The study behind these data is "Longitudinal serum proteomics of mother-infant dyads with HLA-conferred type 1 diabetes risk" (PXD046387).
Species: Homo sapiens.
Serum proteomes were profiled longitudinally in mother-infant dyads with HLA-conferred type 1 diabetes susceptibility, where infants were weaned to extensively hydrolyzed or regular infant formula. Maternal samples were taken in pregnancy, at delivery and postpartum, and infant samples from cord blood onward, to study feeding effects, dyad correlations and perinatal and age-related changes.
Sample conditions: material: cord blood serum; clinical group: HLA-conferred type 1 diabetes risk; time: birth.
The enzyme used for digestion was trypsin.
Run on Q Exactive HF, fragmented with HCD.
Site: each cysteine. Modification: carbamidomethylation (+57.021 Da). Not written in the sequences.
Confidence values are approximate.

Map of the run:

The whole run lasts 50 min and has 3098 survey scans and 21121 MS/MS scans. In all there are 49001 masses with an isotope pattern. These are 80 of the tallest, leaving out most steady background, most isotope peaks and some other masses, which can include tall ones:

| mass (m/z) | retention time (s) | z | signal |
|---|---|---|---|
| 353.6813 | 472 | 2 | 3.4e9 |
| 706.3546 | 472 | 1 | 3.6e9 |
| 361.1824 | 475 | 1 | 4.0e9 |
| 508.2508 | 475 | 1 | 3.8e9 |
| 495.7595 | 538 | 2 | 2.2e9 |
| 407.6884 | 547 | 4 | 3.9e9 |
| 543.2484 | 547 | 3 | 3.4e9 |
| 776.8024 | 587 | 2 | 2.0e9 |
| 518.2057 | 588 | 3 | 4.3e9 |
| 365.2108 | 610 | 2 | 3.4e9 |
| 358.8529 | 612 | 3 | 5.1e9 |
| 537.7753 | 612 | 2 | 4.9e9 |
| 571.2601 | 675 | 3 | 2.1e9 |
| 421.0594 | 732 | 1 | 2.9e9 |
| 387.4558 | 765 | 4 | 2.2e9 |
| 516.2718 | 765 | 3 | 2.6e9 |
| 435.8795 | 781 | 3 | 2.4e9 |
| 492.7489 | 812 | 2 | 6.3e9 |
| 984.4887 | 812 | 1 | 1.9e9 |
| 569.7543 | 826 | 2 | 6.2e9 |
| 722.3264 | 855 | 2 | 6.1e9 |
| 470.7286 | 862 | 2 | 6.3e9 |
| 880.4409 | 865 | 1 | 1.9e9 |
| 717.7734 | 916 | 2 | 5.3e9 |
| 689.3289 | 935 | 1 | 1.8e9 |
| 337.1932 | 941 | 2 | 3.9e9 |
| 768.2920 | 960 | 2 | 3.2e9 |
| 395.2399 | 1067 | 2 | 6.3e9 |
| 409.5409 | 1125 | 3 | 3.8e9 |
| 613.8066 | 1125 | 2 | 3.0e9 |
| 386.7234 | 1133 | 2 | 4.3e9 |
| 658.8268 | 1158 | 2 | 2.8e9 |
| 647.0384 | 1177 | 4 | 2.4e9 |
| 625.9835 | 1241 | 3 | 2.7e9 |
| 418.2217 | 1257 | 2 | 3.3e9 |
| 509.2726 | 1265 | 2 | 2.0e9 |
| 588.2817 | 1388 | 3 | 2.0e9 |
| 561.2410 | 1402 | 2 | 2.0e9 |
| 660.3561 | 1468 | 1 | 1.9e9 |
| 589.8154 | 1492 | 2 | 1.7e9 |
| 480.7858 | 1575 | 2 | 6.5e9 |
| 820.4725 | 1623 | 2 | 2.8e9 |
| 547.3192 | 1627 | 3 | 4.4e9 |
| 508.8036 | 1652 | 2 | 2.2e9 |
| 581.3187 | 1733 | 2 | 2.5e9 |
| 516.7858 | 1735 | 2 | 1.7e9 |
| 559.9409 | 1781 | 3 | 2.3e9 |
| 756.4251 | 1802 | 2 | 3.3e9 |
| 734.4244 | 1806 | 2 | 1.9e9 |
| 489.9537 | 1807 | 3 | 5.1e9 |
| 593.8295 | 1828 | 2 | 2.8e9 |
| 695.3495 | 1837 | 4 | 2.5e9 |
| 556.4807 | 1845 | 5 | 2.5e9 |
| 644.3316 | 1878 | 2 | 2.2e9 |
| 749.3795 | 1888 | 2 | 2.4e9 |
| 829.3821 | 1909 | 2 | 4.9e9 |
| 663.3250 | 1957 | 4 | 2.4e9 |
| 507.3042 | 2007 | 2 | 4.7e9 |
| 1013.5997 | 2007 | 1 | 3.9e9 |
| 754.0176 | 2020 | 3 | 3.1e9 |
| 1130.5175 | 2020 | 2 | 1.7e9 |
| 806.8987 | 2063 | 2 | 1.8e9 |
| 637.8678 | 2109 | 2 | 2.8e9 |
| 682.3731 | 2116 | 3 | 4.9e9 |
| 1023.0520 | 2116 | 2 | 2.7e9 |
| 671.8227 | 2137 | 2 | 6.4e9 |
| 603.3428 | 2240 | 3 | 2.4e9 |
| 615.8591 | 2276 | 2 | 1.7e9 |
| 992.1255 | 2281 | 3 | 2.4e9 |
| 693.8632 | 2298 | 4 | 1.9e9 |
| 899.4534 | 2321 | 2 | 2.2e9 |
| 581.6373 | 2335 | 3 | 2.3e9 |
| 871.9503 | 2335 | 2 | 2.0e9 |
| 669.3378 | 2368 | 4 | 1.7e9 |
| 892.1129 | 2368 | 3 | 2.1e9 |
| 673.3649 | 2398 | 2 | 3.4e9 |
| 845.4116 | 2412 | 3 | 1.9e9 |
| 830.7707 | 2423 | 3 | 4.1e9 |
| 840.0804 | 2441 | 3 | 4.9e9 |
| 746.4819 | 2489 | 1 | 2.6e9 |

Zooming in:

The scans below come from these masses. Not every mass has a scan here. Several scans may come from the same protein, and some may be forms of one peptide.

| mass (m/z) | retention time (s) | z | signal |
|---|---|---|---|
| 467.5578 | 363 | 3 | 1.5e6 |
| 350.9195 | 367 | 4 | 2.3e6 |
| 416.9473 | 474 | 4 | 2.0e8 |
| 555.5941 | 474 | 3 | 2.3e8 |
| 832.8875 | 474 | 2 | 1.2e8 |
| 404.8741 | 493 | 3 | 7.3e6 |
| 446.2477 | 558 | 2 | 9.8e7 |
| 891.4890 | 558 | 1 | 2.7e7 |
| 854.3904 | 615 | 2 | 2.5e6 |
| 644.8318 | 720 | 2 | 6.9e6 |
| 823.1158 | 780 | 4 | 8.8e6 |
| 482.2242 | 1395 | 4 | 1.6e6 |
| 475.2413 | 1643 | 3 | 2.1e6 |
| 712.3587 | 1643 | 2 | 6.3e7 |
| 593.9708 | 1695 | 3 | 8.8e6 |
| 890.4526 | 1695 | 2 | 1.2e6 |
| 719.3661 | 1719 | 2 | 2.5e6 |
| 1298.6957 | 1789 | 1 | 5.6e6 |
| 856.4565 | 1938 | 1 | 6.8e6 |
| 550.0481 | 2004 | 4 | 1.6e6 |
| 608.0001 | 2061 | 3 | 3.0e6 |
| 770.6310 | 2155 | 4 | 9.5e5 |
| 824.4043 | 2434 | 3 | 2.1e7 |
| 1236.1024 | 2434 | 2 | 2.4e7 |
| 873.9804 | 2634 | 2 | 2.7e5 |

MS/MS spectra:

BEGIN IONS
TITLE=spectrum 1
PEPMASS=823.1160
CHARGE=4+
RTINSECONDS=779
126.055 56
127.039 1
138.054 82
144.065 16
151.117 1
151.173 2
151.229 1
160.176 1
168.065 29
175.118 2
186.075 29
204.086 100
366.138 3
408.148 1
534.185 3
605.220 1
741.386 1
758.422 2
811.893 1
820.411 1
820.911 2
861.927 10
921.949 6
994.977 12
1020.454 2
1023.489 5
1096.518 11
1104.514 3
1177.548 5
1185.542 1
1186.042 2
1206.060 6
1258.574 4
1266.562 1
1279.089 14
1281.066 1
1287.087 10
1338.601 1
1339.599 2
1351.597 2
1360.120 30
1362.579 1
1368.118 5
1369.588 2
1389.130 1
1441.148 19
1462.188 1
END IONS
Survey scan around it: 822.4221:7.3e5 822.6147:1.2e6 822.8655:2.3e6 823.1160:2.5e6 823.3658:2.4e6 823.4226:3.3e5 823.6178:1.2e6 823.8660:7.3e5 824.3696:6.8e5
Fragment assignments: none
Sequences that fit: no peptide assigned

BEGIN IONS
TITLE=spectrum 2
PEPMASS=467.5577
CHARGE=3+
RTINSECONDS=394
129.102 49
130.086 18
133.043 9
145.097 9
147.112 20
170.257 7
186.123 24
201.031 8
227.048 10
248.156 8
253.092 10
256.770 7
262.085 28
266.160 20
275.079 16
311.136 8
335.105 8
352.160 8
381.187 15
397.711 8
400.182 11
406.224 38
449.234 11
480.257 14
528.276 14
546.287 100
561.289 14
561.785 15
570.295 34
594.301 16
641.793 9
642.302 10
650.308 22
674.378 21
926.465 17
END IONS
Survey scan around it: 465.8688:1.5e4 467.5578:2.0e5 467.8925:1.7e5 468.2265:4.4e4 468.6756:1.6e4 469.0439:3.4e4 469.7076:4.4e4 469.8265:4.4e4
Fragment assignments: 147.112 y1, 248.156 y2, 449.234 y4, 546.287 y5, 674.378 y6, 406.224 y7^2, 926.465 y8, 570.295 y10^2, 650.308 y11^2, 262.085 b2, 129.102 y1-H2O, 130.086 y1-NH3, 528.276 y5-H2O, 397.711 y7-NH3^2, 561.289 y10-H2O^2, 641.793 y11-NH3^2, 253.092 int(DH), 266.160 int(HK), 275.079 int(CN), 352.160 int(VDH), 381.187 int(DHK), 400.182 int(PSNT), 480.257 int(VDHK), 133.043 C(cam) immonium, 561.785 y10-H2O^2 isotope
Sequences that fit:
1. TCNVDHKPSNTK [0.99]
From: Immunoglobulin heavy constant gamma 2 (IGHG2, P01859) (or a close relative)

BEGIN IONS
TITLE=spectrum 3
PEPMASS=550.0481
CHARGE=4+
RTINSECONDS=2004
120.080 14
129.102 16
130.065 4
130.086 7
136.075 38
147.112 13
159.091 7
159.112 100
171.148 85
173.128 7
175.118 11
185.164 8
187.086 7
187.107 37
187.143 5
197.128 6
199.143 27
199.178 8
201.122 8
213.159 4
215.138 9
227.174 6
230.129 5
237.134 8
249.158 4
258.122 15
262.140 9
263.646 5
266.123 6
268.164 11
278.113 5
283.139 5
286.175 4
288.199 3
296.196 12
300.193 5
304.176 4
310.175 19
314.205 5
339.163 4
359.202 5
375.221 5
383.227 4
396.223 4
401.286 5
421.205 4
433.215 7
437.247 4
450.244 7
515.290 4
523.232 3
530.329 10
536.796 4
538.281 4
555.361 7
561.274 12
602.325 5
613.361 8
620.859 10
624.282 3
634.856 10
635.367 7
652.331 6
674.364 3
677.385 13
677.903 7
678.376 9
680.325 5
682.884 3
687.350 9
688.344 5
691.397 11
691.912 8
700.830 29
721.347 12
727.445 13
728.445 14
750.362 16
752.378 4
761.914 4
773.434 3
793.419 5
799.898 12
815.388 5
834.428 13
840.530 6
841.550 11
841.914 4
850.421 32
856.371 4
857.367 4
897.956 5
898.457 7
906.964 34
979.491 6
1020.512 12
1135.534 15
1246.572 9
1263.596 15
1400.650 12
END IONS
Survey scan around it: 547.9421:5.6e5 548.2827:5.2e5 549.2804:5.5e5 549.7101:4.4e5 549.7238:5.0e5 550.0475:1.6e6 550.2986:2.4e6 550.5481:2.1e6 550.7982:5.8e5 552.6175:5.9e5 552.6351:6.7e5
Fragment assignments: 147.112 y1, 310.175 y2, 721.347 y6, 834.428 y7, 1020.512 y8, 1135.534 y9, 1263.596 y10, 1400.650 y11, 700.830 y11^2, 750.362 y12^2, 799.898 y13^2, 850.421 y14^2, 906.964 y15^2, 199.143 b2, 286.175 b3, 129.102 y1-H2O, 130.086 y1-NH3, 421.205 y3-H2O, 1246.572 y10-NH3, 841.914 y14-NH3^2, 897.956 y15-H2O^2, 898.457 y15-NH3^2, 268.164 b3-H2O, 171.148 a2, 159.112 int(VS-CO), 173.128 int(TV-CO), 185.164 int(VL-CO), 187.107 int(VS), 187.143 int(LT-CO), 197.128 int(LT-H2O), 201.122 int(TV), 213.159 int(VL), 215.138 int(LT), 237.134 int(VH), 266.123 int(HQ), 283.139 int(N(-nh3)GK), 296.196 int(VLT-H2O), 314.205 int(VLT), 396.223 int(LN(-nh3)GK), 437.247 int(TVVH), 136.075 Y immonium, 159.091 W immonium
Sequences that fit:
1. VVSVLTVVHQDWLN(-nh3)GKEYK [0.70]
From: Immunoglobulin heavy constant gamma 2 (IGHG2, P01859), if the peptide is right

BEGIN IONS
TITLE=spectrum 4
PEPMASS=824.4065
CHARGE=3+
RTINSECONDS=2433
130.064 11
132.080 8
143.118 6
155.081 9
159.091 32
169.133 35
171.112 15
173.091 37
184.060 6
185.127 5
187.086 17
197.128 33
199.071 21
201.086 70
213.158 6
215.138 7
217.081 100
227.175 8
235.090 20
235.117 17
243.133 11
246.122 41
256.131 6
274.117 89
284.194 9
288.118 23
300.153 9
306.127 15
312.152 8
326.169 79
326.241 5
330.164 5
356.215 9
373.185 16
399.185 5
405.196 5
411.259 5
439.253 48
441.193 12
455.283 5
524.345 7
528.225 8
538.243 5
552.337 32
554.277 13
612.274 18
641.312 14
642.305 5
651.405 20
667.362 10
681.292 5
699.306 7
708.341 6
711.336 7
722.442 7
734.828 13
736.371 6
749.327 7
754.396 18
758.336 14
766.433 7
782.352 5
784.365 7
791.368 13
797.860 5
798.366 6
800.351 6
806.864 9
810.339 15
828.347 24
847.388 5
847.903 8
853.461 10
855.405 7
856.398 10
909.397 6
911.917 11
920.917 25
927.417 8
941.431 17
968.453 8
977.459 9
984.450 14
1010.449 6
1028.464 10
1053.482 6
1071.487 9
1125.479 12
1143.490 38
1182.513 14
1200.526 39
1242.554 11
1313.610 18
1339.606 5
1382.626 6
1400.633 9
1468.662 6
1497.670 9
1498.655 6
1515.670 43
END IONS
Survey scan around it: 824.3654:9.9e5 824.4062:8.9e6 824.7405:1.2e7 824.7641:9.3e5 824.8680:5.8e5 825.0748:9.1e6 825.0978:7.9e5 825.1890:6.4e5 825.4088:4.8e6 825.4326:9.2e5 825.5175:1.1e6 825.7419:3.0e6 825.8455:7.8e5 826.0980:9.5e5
Fragment assignments: 235.090 y2, 306.127 y3, 405.196 y4, 274.117 b2, 373.185 b3, 708.341 b6, 855.405 b7, 984.450 b8, 1071.487 b9, 1200.526 b10, 1313.610 b11, 1400.633 b12, 1515.670 b13, 758.336 b13^2, 806.864 b14^2, 856.398 b15^2, 920.917 b16^2, 977.459 b17^2, 217.081 y2-H2O, 288.118 y3-H2O, 1053.482 b9-H2O, 1182.513 b10-H2O, 1382.626 b12-H2O, 749.327 b13-H2O^2, 797.860 b14-H2O^2, 847.388 b15-H2O^2, 911.917 b16-H2O^2, 968.453 b17-H2O^2, 246.122 a2, 284.194 int(LVA), 300.153 int(VAE), 312.152 int(DPV), 326.169 int(PVE), 326.241 int(LLV), 330.164 int(SEL), 356.215 int(ELL), 399.185 int(SDPV), 439.253 int(PVEL), 441.193 int(DPVE), 455.283 int(VELL), 552.337 int(PVELL), 612.274 int(PHTFE), 651.405 int(PVELLV), 699.306 int(PHTFES), 159.091 W immonium, 798.366 b14-H2O^2 isotope
Sequences that fit:
1. SWVPHTFESELSDPVELLVAES [0.99]
From: Alpha-1B-glycoprotein (A1BG, P04217)

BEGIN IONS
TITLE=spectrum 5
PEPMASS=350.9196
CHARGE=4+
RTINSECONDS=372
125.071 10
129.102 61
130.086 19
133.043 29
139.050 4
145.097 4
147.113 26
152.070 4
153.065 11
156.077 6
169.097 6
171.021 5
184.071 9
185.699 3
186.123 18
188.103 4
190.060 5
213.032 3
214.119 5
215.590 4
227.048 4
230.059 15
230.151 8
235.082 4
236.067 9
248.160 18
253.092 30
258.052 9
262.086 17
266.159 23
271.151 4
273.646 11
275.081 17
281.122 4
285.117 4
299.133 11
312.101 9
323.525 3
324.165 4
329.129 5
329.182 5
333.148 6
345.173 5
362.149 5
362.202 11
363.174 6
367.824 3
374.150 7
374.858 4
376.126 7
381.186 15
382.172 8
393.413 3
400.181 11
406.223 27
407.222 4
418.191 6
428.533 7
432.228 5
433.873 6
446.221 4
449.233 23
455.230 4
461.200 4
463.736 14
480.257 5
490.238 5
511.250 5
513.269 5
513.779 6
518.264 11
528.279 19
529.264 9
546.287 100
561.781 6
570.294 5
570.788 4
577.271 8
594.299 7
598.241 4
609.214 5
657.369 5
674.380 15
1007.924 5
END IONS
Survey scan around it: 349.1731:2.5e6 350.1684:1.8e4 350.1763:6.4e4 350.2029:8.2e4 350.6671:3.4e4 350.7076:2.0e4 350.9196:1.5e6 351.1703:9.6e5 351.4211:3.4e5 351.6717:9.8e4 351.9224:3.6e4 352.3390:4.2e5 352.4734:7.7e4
The same neutral mass as scan 2, in a different charge state and at about the same time. The peaks in common include that scan's b2, y1, y2, y4, y5, y6, y7^2 and y10^2.
Fragment assignments: 147.113 y1, 248.160 y2, 362.202 y3, 449.233 y4, 546.287 y5, 273.646 y5^2, 674.380 y6, 406.223 y7^2, 271.151 y7^3, 463.736 y8^2, 513.269 y9^2, 570.294 y10^2, 433.873 y11^3, 262.086 b2, 376.126 b3, 129.102 y1-H2O, 130.086 y1-NH3, 230.151 y2-H2O, 345.173 y3-NH3, 528.279 y5-H2O, 529.264 y5-NH3, 329.182 y6-NH3^2, 561.781 y10-NH3^2, 186.123 int(NV-CO), 214.119 int(NV), 253.092 int(DH), 266.159 int(HK), 275.081 int(CN), 281.122 int(PSN-H2O), 299.133 int(PSN), 374.150 int(CNV), 381.186 int(DHK), 400.181 int(PSNT), 480.257 int(VDHK), 133.043 C(cam) immonium
Sequences that fit:
1. TCNVDHKPSNTK [0.99]
From: Immunoglobulin heavy constant gamma 2 (IGHG2, P01859) (or a close relative)

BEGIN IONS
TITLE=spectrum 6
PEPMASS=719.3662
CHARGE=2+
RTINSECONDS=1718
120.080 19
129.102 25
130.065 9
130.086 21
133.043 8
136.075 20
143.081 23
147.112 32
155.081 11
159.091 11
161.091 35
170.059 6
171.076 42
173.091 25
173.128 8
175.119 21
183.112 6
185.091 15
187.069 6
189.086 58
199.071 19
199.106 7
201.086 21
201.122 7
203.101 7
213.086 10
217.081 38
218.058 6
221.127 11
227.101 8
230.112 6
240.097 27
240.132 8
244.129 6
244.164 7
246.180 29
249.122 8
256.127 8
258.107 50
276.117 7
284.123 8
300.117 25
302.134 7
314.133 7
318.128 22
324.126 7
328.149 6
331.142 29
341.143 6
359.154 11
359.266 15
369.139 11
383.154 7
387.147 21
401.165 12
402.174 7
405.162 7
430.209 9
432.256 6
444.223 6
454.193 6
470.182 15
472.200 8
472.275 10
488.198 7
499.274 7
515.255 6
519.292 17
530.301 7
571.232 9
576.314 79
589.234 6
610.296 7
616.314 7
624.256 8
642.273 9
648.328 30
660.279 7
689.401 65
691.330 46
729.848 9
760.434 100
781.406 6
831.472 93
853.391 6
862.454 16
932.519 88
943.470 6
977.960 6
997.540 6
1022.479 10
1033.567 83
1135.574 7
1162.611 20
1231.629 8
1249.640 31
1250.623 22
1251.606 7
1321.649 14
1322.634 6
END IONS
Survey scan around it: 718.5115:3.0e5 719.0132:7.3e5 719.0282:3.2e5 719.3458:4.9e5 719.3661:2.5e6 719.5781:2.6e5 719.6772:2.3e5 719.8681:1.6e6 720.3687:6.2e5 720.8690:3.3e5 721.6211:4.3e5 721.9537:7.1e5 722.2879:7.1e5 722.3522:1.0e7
Fragment assignments: none
Sequences that fit: unknown

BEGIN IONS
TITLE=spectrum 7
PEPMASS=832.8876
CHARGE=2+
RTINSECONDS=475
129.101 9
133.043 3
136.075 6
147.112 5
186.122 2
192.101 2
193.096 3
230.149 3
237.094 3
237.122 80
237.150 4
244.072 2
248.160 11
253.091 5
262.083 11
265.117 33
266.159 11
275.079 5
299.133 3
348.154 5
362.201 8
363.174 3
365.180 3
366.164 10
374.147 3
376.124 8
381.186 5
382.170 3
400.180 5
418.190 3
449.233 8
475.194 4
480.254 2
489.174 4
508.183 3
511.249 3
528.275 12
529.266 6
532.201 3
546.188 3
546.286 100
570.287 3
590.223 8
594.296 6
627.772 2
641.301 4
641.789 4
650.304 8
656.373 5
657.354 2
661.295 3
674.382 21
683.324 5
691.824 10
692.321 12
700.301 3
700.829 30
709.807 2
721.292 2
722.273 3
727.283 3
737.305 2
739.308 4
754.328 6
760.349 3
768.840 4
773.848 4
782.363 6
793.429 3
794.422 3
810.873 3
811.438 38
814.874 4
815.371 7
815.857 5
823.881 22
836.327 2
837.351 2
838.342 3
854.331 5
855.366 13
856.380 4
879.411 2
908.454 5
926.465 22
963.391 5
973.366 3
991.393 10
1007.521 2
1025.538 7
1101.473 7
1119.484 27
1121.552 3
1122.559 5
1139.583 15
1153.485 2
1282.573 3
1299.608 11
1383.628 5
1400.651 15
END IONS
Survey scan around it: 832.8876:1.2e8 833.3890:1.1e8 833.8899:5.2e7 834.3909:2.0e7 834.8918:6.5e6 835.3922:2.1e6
Relative to scan 2, the neutral mass is about 264.11 Da heavier. Recurring here: that scan's y1, y2, y4, y5, y6, y8, y10^2 and y11^2.
Fragment assignments: 147.112 y1, 248.160 y2, 362.201 y3, 449.233 y4, 546.286 y5, 674.382 y6, 811.438 y7, 926.465 y8, 1025.538 y9, 1139.583 y10, 570.287 y10^2, 1299.608 y11, 650.304 y11^2, 1400.651 y12, 700.829 y12^2, 782.363 y13^2, 265.117 b2, 366.164 b3, 739.308 b6, 854.331 b7, 991.393 b8, 1119.484 b9, 129.101 y1-H2O, 230.149 y2-H2O, 528.275 y5-H2O, 529.266 y5-NH3, 656.373 y6-H2O, 657.354 y6-NH3, 793.429 y7-H2O, 908.454 y8-H2O, 1007.521 y9-H2O, 1121.552 y10-H2O, 1122.559 y10-NH3, 1282.573 y11-NH3, 641.301 y11-H2O^2, 641.789 y11-NH3^2, 1383.628 y12-NH3, 691.824 y12-H2O^2, 692.321 y12-NH3^2, 773.848 y13-NH3^2, 348.154 b3-H2O, 508.183 b4-H2O, 721.292 b6-H2O, 722.273 b6-NH3, 836.327 b7-H2O, 1101.473 b9-H2O, 700.301 b12-H2O^2, 237.122 a2, 963.391 a8, 823.881 prec-H2O^2, 244.072 int(TC-H2O), 253.091 int(DH), 262.083 int(TC), 266.159 int(HK), 275.079 int(CN), 299.133 int(PSN), 374.147 int(CNV), 376.124 int(TCN), 381.186 int(DHK), 400.180 int(PSNT), 475.194 int(TCNV), 480.254 int(VDHK), 489.174 int(CNVD), 133.043 C(cam) immonium, 136.075 Y immonium
Sequences that fit:
1. TYTCNVDHKPSNTK [0.99]
From: Immunoglobulin heavy constant gamma 2 (IGHG2, P01859) (or a close relative)

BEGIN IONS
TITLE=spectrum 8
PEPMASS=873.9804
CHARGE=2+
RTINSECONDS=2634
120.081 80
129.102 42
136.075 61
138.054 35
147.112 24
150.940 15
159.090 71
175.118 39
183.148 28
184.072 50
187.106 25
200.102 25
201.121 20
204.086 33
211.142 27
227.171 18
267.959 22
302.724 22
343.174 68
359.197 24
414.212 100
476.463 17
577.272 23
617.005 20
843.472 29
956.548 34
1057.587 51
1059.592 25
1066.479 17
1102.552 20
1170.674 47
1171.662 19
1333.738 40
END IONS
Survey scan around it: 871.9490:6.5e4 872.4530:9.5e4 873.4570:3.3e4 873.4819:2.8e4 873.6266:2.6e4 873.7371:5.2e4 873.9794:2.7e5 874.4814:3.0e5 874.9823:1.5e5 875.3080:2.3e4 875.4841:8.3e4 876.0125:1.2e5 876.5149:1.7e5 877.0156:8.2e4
Fragment assignments: 175.118 y1, 843.472 y7, 956.548 y8, 1057.587 y9, 1170.674 y10, 1333.738 y11, 343.174 b2, 414.212 b3, 577.272 b4, 129.102 a1, 136.075 Y immonium, 159.090 W immonium
Sequences that fit:
1. (carb)-LWAYLTINQLLAER [0.85]
From: Inter-alpha-trypsin inhibitor heavy chain H2 (ITIH2, P19823)

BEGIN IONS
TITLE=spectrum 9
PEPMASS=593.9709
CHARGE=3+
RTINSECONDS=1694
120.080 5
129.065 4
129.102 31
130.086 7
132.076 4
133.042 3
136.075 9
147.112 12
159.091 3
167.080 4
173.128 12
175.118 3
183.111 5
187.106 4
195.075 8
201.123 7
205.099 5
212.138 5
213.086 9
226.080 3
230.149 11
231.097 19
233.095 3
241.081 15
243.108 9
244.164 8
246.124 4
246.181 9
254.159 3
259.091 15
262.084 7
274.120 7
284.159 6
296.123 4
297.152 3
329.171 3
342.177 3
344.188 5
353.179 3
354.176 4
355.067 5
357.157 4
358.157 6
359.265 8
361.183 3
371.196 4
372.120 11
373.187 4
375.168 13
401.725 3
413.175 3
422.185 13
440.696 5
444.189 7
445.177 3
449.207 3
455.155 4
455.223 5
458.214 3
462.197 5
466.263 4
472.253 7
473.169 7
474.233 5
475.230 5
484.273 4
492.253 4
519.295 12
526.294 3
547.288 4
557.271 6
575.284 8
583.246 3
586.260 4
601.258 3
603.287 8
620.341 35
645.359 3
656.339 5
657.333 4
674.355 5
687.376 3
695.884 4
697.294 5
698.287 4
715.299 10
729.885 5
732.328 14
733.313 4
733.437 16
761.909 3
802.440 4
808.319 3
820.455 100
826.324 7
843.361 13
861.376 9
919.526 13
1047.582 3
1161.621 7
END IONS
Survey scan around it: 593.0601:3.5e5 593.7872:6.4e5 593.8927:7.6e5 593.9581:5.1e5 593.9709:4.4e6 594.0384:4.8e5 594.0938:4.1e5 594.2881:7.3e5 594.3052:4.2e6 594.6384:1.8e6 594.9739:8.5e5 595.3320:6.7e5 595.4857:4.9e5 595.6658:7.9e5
Fragment assignments: 147.112 y1, 246.181 y2, 359.265 y3, 519.295 y4, 620.341 y5, 733.437 y6, 820.455 y7, 919.526 y8, 1047.582 y9, 1161.621 y10, 645.359 y11^2, 695.884 y12^2, 259.091 b2, 733.313 b6, 861.376 b7, 129.102 y1-H2O, 130.086 y1-NH3, 802.440 y7-H2O, 401.725 y7-H2O^2, 687.376 y12-NH3^2, 241.081 b2-H2O, 372.120 b3-H2O, 473.169 b4-H2O, 601.258 b5-H2O, 715.299 b6-H2O, 358.157 b6-H2O^2, 843.361 b7-H2O, 422.185 b7-H2O^2, 231.097 a2, 173.128 int(SL-CO), 183.111 int(SL-H2O), 187.106 int(VS), 201.123 int(SL), 205.099 int(MT-CO), 212.138 int(TK-H2O), 230.149 int(TK), 233.095 int(MT), 243.108 int(NQ), 246.124 int(CL-CO), 262.084 int(TC), 274.120 int(CL), 342.177 int(NQV), 344.188 int(TKN), 357.157 int(LTC-H2O), 373.187 int(CLV), 375.168 int(LTC), 462.197 int(SLTC), 472.253 int(TKNQ), 474.233 int(TCLV), 475.230 int(MTKN), 133.042 C(cam) immonium
Sequences that fit:
1. EEMTKNQVSLTCLVK [0.99]
From: Immunoglobulin heavy constant gamma 2 (IGHG2, P01859) (or a close relative)

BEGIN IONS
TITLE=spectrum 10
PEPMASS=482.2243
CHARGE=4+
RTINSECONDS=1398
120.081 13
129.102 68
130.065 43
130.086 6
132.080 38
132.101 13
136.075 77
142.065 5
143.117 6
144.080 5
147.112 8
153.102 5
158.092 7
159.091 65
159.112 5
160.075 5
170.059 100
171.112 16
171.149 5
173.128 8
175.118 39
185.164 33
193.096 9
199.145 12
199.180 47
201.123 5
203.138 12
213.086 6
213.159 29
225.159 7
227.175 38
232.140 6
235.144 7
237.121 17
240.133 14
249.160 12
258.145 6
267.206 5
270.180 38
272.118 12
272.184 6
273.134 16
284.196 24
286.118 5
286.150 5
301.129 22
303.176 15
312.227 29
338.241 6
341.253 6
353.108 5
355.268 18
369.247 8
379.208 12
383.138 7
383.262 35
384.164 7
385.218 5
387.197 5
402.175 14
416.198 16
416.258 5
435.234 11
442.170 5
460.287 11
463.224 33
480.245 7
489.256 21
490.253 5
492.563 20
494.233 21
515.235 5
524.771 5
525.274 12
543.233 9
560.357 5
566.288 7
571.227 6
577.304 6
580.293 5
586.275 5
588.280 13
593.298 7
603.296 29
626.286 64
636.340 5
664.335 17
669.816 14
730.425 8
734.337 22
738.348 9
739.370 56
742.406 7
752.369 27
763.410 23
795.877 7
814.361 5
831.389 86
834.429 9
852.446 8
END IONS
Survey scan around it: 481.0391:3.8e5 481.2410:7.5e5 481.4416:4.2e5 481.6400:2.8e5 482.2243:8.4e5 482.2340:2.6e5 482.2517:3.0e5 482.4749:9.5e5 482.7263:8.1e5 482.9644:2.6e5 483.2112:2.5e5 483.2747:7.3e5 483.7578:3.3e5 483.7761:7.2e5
Fragment assignments: 175.118 y1, 303.176 y2, 489.256 y3, 603.296 y4, 734.337 y5, 831.389 y6, 416.198 y6^2, 480.245 y7^2, 588.280 y9^2, 669.816 y10^2, 738.348 y11^2, 492.563 y11^3, 158.092 y1-NH3, 286.150 y2-NH3, 586.275 y4-NH3, 814.361 y6-NH3, 384.164 int(TYH-H2O), 402.175 int(TYH), 136.075 Y immonium, 159.091 W immonium
Sequences that fit:
1. WTYHYSEKPMNWQR [0.99]
From: L-selectin (SELL, P14151)

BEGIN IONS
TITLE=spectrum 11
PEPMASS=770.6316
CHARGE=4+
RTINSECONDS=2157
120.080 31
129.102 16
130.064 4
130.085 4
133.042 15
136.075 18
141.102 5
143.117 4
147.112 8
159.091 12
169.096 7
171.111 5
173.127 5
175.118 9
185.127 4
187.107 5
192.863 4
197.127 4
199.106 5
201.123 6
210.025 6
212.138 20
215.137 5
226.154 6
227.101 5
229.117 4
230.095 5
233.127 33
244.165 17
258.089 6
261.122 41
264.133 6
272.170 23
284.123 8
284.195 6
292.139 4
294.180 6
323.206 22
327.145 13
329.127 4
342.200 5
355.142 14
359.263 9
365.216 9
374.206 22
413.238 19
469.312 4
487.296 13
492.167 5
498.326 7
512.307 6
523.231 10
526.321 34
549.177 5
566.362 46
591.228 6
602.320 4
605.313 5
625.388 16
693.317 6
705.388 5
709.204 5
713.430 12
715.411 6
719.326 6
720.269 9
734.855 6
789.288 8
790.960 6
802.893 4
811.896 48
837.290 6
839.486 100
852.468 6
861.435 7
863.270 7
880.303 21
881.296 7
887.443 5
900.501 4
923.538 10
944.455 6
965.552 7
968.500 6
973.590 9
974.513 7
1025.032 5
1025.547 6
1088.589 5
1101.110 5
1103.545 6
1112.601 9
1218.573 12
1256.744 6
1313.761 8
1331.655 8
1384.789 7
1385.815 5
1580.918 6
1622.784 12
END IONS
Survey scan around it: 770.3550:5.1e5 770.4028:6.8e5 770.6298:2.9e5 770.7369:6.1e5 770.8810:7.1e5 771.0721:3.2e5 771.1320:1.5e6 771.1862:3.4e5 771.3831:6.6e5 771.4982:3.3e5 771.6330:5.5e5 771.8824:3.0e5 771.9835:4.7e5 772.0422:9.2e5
Fragment assignments: 147.112 y1, 244.165 y2, 469.312 y4, 566.362 y5, 713.430 y6, 973.590 y8, 487.296 y8^2, 1256.744 y11, 1313.761 y12, 1384.789 y13, 1580.918 y15, 790.960 y15^2, 839.486 y16^2, 923.538 y18^2, 492.167 b3, 591.228 b4, 720.269 b5, 880.303 b6, 129.102 y1-H2O, 130.085 y1-NH3, 226.154 y2-H2O, 863.270 b6-NH3, 294.180 int(PPV), 323.206 int(PPK), 329.127 int(CPA), 355.142 int(CPP), 365.216 int(APPV), 523.231 int(PPCPA), 549.177 int(CCVE), 120.080 F immonium, 133.042 C(cam) immonium
Sequences that fit:
1. K(carb)CCVECPPCPAPPVAGPSVFLFPPKPK [0.70]
2. (carb)-KCCVECPPCPAPPVAGPSVFLFPPKPK [0.20]
Same sequence; the site is what is uncertain.
From: Immunoglobulin heavy constant gamma 2 (IGHG2, P01859)

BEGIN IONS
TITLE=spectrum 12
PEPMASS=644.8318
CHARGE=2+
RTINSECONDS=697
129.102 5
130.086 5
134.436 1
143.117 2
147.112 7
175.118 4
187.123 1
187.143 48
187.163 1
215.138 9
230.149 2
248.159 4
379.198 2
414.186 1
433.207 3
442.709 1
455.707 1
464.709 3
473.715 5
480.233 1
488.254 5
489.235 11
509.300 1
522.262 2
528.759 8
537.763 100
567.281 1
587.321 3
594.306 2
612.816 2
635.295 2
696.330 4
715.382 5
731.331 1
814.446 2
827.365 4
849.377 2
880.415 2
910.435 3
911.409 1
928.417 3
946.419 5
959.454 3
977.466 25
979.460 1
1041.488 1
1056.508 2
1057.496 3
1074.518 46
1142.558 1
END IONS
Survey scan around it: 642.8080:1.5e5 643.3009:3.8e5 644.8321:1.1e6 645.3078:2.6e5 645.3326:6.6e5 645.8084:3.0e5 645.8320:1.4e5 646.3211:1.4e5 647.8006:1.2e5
Fragment assignments: 147.112 y1, 248.159 y2, 379.198 y3, 880.415 y7, 977.466 y8, 489.235 y8^2, 1074.518 y9, 537.763 y9^2, 594.306 y10^2, 215.138 b2, 1041.488 b9, 129.102 y1-H2O, 130.086 y1-NH3, 230.149 y2-H2O, 959.454 y8-H2O, 480.233 y8-H2O^2, 1056.508 y9-H2O, 1057.496 y9-NH3, 528.759 y9-H2O^2, 187.143 a2, 567.281 int(PPSRE), 696.330 int(PPSREE)
Sequences that fit:
1. TLPPSREEMTK [0.99]
From: Immunoglobulin heavy constant gamma 2 (IGHG2, P01859) (or a close relative)

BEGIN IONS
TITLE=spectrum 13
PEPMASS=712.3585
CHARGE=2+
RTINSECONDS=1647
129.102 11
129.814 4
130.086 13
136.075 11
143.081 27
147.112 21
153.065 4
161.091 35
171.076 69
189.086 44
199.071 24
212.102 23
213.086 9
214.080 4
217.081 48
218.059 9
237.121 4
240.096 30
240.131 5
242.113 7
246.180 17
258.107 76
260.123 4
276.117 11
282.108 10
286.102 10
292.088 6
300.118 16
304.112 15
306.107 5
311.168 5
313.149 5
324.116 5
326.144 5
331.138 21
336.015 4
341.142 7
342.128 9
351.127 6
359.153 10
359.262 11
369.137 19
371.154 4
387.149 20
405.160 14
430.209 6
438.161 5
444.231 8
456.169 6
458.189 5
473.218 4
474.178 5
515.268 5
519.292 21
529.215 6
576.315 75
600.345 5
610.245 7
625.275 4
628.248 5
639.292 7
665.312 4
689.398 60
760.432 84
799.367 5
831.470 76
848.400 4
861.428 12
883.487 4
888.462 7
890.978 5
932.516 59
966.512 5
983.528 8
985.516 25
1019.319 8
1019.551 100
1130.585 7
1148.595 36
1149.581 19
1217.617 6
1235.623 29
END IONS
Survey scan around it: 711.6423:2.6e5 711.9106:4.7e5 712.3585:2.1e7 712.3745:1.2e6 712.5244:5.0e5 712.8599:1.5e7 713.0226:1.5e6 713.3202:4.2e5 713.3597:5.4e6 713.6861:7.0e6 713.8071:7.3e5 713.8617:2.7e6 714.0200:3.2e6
Fragment assignments: 147.112 y1, 246.180 y2, 359.262 y3, 519.292 y4, 576.315 y5, 689.398 y6, 760.432 y7, 831.470 y8, 932.516 y9, 1019.551 y10, 1148.595 y11, 1235.623 y12, 189.086 b2, 276.117 b3, 405.160 b4, 848.400 b9, 129.102 y1-H2O, 130.086 y1-NH3, 1130.585 y11-H2O, 1217.617 y12-H2O, 171.076 b2-H2O, 258.107 b3-H2O, 387.149 b4-H2O, 474.178 b5-H2O, 161.091 a2, 143.081 int(AA), 199.071 int(SE-H2O), 217.081 int(SE), 218.059 int(GC), 242.113 int(STA-H2O), 260.123 int(STA), 286.102 int(SES-H2O), 304.112 int(SES), 430.209 int(GCLV)
Sequences that fit:
1. STSESTAALGCLVK [0.99]
From: Immunoglobulin heavy constant gamma 2 (IGHG2, P01859) (or a close relative)

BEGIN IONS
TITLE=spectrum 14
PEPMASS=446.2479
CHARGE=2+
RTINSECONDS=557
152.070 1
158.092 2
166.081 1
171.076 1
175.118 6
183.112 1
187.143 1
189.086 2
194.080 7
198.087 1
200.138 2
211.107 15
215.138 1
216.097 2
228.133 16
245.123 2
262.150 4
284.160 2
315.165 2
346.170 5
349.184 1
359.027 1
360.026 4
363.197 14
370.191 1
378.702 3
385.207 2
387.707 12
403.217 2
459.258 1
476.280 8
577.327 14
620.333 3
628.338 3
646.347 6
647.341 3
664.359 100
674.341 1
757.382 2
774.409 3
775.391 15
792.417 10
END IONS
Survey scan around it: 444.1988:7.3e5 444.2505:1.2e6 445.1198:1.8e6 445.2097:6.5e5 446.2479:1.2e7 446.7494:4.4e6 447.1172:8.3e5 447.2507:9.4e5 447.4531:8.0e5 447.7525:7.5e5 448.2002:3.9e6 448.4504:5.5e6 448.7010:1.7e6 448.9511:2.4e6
Fragment assignments: 175.118 y1, 262.150 y2, 363.197 y3, 476.280 y4, 577.327 y5, 664.359 y6, 792.417 y7, 228.133 b2, 315.165 b3, 158.092 y1-NH3, 245.123 y2-NH3, 346.170 y3-NH3, 459.258 y4-NH3, 646.347 y6-H2O, 774.409 y7-H2O, 775.391 y7-NH3, 387.707 y7-H2O^2, 211.107 b2-NH3, 200.138 a2, 171.076 int(ST-H2O), 187.143 int(TI-CO), 189.086 int(ST), 198.087 int(QS-H2O), 215.138 int(TI), 216.097 int(QS), 403.217 int(STIT)
Sequences that fit:
1. VQSTITSR [0.99]
From: Inter-alpha-trypsin inhibitor heavy chain H2 (ITIH2, P19823)

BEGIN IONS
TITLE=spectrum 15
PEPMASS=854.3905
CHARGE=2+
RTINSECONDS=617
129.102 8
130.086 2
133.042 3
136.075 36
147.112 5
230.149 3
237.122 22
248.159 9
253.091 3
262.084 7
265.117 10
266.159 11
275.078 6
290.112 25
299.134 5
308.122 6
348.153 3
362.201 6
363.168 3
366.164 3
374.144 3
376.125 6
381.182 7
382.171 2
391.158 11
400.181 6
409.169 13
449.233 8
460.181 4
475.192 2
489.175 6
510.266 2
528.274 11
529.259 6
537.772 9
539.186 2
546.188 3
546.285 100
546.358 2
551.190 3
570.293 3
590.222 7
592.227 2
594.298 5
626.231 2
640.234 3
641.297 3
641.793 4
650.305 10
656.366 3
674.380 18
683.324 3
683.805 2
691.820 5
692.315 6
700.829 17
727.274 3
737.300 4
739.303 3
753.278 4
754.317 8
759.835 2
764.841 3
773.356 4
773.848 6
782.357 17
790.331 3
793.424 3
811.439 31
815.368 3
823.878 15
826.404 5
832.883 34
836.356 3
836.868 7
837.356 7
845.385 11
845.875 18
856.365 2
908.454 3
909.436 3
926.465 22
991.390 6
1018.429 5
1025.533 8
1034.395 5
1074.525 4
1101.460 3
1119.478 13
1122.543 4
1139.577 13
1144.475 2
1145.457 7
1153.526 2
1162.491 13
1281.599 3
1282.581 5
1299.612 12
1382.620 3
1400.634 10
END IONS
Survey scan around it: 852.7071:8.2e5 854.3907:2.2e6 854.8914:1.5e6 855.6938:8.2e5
Relative to scan 7, this peptide measures about 43.01 Da heavier. Recurring here: scan 7's y8, y9, y10, y10^2, y11, y11^2, y12^2 and y13^2. Shifted by that mass: scan 7's b2 to 308.122, b3 to 409.169, b8 to 1034.395, b9 to 1162.491.
Fragment assignments: 147.112 y1, 248.159 y2, 362.201 y3, 449.233 y4, 546.285 y5, 674.380 y6, 811.439 y7, 926.465 y8, 1025.533 y9, 1139.577 y10, 570.293 y10^2, 1299.612 y11, 650.305 y11^2, 700.829 y12^2, 782.357 y13^2, 308.122 b2, 409.169 b3, 1034.395 b8, 1162.491 b9, 129.102 y1-H2O, 130.086 y1-NH3, 230.149 y2-H2O, 528.274 y5-H2O, 529.259 y5-NH3, 656.366 y6-H2O, 793.424 y7-H2O, 908.454 y8-H2O, 909.436 y8-NH3, 1122.543 y10-NH3, 1281.599 y11-H2O, 1282.581 y11-NH3, 641.297 y11-H2O^2, 641.793 y11-NH3^2, 691.820 y12-H2O^2, 692.315 y12-NH3^2, 773.356 y13-H2O^2, 773.848 y13-NH3^2, 290.112 b2-H2O, 391.158 b3-H2O, 551.190 b4-H2O, 1144.475 b9-H2O, 1145.457 b9-NH3, 845.385 prec-H2O^2, 845.875 prec-NH3^2, 237.122 int(YT-CO), 253.091 int(DH), 262.084 int(TC), 265.117 int(YT), 266.159 int(HK), 275.078 int(CN), 299.134 int(PSN), 376.125 int(TCN), 400.181 int(PSNT), 475.192 int(TCNV), 489.175 int(CNVD), 539.186 int(YTCN), 133.042 C(cam) immonium, 136.075 Y immonium
Sequences that fit:
1. (carb)-TYTCNVDHKPSNTK [0.80]
From: Immunoglobulin heavy constant gamma 2 (IGHG2, P01859) (or a close relative), if the peptide is right

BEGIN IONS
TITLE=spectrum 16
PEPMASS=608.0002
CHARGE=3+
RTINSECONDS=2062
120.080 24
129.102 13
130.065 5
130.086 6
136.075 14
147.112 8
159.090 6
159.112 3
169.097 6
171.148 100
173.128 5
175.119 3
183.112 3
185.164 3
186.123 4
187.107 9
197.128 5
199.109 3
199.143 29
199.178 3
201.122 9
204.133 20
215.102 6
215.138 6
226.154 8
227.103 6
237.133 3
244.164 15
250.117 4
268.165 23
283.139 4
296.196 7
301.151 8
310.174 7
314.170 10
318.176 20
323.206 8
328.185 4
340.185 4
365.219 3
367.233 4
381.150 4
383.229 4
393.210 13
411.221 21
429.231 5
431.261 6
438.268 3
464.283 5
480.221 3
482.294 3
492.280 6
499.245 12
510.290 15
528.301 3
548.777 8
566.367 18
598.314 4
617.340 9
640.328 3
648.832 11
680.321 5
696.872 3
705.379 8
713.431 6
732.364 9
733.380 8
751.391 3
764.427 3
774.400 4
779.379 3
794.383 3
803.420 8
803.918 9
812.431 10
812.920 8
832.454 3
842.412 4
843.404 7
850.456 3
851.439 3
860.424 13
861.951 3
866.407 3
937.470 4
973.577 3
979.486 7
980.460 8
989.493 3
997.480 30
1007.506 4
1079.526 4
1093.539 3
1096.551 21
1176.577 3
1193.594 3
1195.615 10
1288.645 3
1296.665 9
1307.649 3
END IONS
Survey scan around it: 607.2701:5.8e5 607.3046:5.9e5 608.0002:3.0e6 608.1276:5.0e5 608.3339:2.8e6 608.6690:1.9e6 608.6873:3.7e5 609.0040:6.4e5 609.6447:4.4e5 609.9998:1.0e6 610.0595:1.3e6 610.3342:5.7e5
Fragment assignments: 147.112 y1, 204.133 y2, 318.176 y3, 431.261 y4, 617.340 y5, 732.364 y6, 860.424 y7, 997.480 y8, 499.245 y8^2, 1096.551 y9, 548.777 y9^2, 1195.615 y10, 598.314 y10^2, 1296.665 y11, 648.832 y11^2, 705.379 y12^2, 812.431 y14^2, 861.951 y15^2, 199.143 b2, 314.170 b3, 129.102 y1-H2O, 130.086 y1-NH3, 186.123 y2-H2O, 187.107 y2-NH3, 301.151 y3-NH3, 842.412 y7-H2O, 843.404 y7-NH3, 980.460 y8-NH3, 1079.526 y9-NH3, 640.328 y11-NH3^2, 696.872 y12-NH3^2, 803.420 y14-H2O^2, 803.918 y14-NH3^2, 171.148 a2, 173.128 int(TV-CO), 183.112 int(TV-H2O), 197.128 int(LT-H2O), 201.122 int(TV), 215.102 int(VS(fo)), 215.138 int(LT), 237.133 int(VH), 310.174 int(S(fo)VL-H2O), 328.185 int(S(fo)VL), 381.150 int(HQD), 429.231 int(S(fo)VLT), 480.221 int(VHQD), 159.090 W immonium
Sequences that fit:
1. VVS(fo)VLTVVHQDWLNGK [0.85]
From: Immunoglobulin heavy constant gamma 2 (IGHG2, P01859)

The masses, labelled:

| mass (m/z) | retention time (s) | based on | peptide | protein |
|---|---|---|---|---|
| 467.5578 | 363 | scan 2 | TCNVDHKPSNTK | IGHG2 (or a close relative) |
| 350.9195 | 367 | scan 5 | TCNVDHKPSNTK | IGHG2 (or a close relative) |
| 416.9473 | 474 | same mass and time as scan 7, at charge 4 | TYTCNVDHKPSNTK | IGHG2 (or a close relative) |
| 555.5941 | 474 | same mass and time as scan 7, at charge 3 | TYTCNVDHKPSNTK | IGHG2 (or a close relative) |
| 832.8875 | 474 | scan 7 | TYTCNVDHKPSNTK | IGHG2 (or a close relative) |
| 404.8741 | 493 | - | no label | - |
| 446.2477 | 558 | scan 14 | VQSTITSR | ITIH2 |
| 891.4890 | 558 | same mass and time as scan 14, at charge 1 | VQSTITSR | ITIH2 |
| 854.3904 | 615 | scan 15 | (carb)-TYTCNVDHKPSNTK (uncertain) | IGHG2 (or a close relative), if the peptide is right |
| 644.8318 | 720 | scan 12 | TLPPSREEMTK | IGHG2 (or a close relative) |
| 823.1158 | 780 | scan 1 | no label | - |
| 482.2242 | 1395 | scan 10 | WTYHYSEKPMNWQR | SELL |
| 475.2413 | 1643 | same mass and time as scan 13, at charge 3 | STSESTAALGCLVK | IGHG2 (or a close relative) |
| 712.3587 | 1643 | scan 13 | STSESTAALGCLVK | IGHG2 (or a close relative) |
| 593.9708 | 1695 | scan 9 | EEMTKNQVSLTCLVK | IGHG2 (or a close relative) |
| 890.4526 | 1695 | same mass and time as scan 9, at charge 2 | EEMTKNQVSLTCLVK | IGHG2 (or a close relative) |
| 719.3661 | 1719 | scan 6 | no label | - |
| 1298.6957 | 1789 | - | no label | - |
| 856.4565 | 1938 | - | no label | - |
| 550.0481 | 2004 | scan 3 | VVSVLTVVHQDWLN(-nh3)GKEYK (uncertain) | IGHG2, if the peptide is right |
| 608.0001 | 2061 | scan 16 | VVS(fo)VLTVVHQDWLNGK | IGHG2 |
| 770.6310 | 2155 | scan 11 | K(carb)CCVECPPCPAPPVAGPSVFLFPPKPK (site uncertain) | IGHG2 |
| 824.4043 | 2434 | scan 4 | SWVPHTFESELSDPVELLVAES | A1BG |
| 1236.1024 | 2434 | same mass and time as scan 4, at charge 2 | SWVPHTFESELSDPVELLVAES | A1BG |
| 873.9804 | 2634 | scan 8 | (carb)-LWAYLTINQLLAER | ITIH2 |

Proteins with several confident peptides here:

- Scans 2, 5, 7, 9, 11, 12, 13 and 16: 7 peptides of Immunoglobulin heavy constant gamma 2 (IGHG2, P01859). These scans cover residues 17-30, 80-93, 101-127, 181-196 and 229-249 of its 395 residues. 5 of the peptides could also come from a close relative. Scans 3 and 15 may belong here too.
- Scans 8 and 14: 2 peptides of Inter-alpha-trypsin inhibitor heavy chain H2 (ITIH2, P19823). These scans cover residues 77-84 and 583-596 of its 946 residues.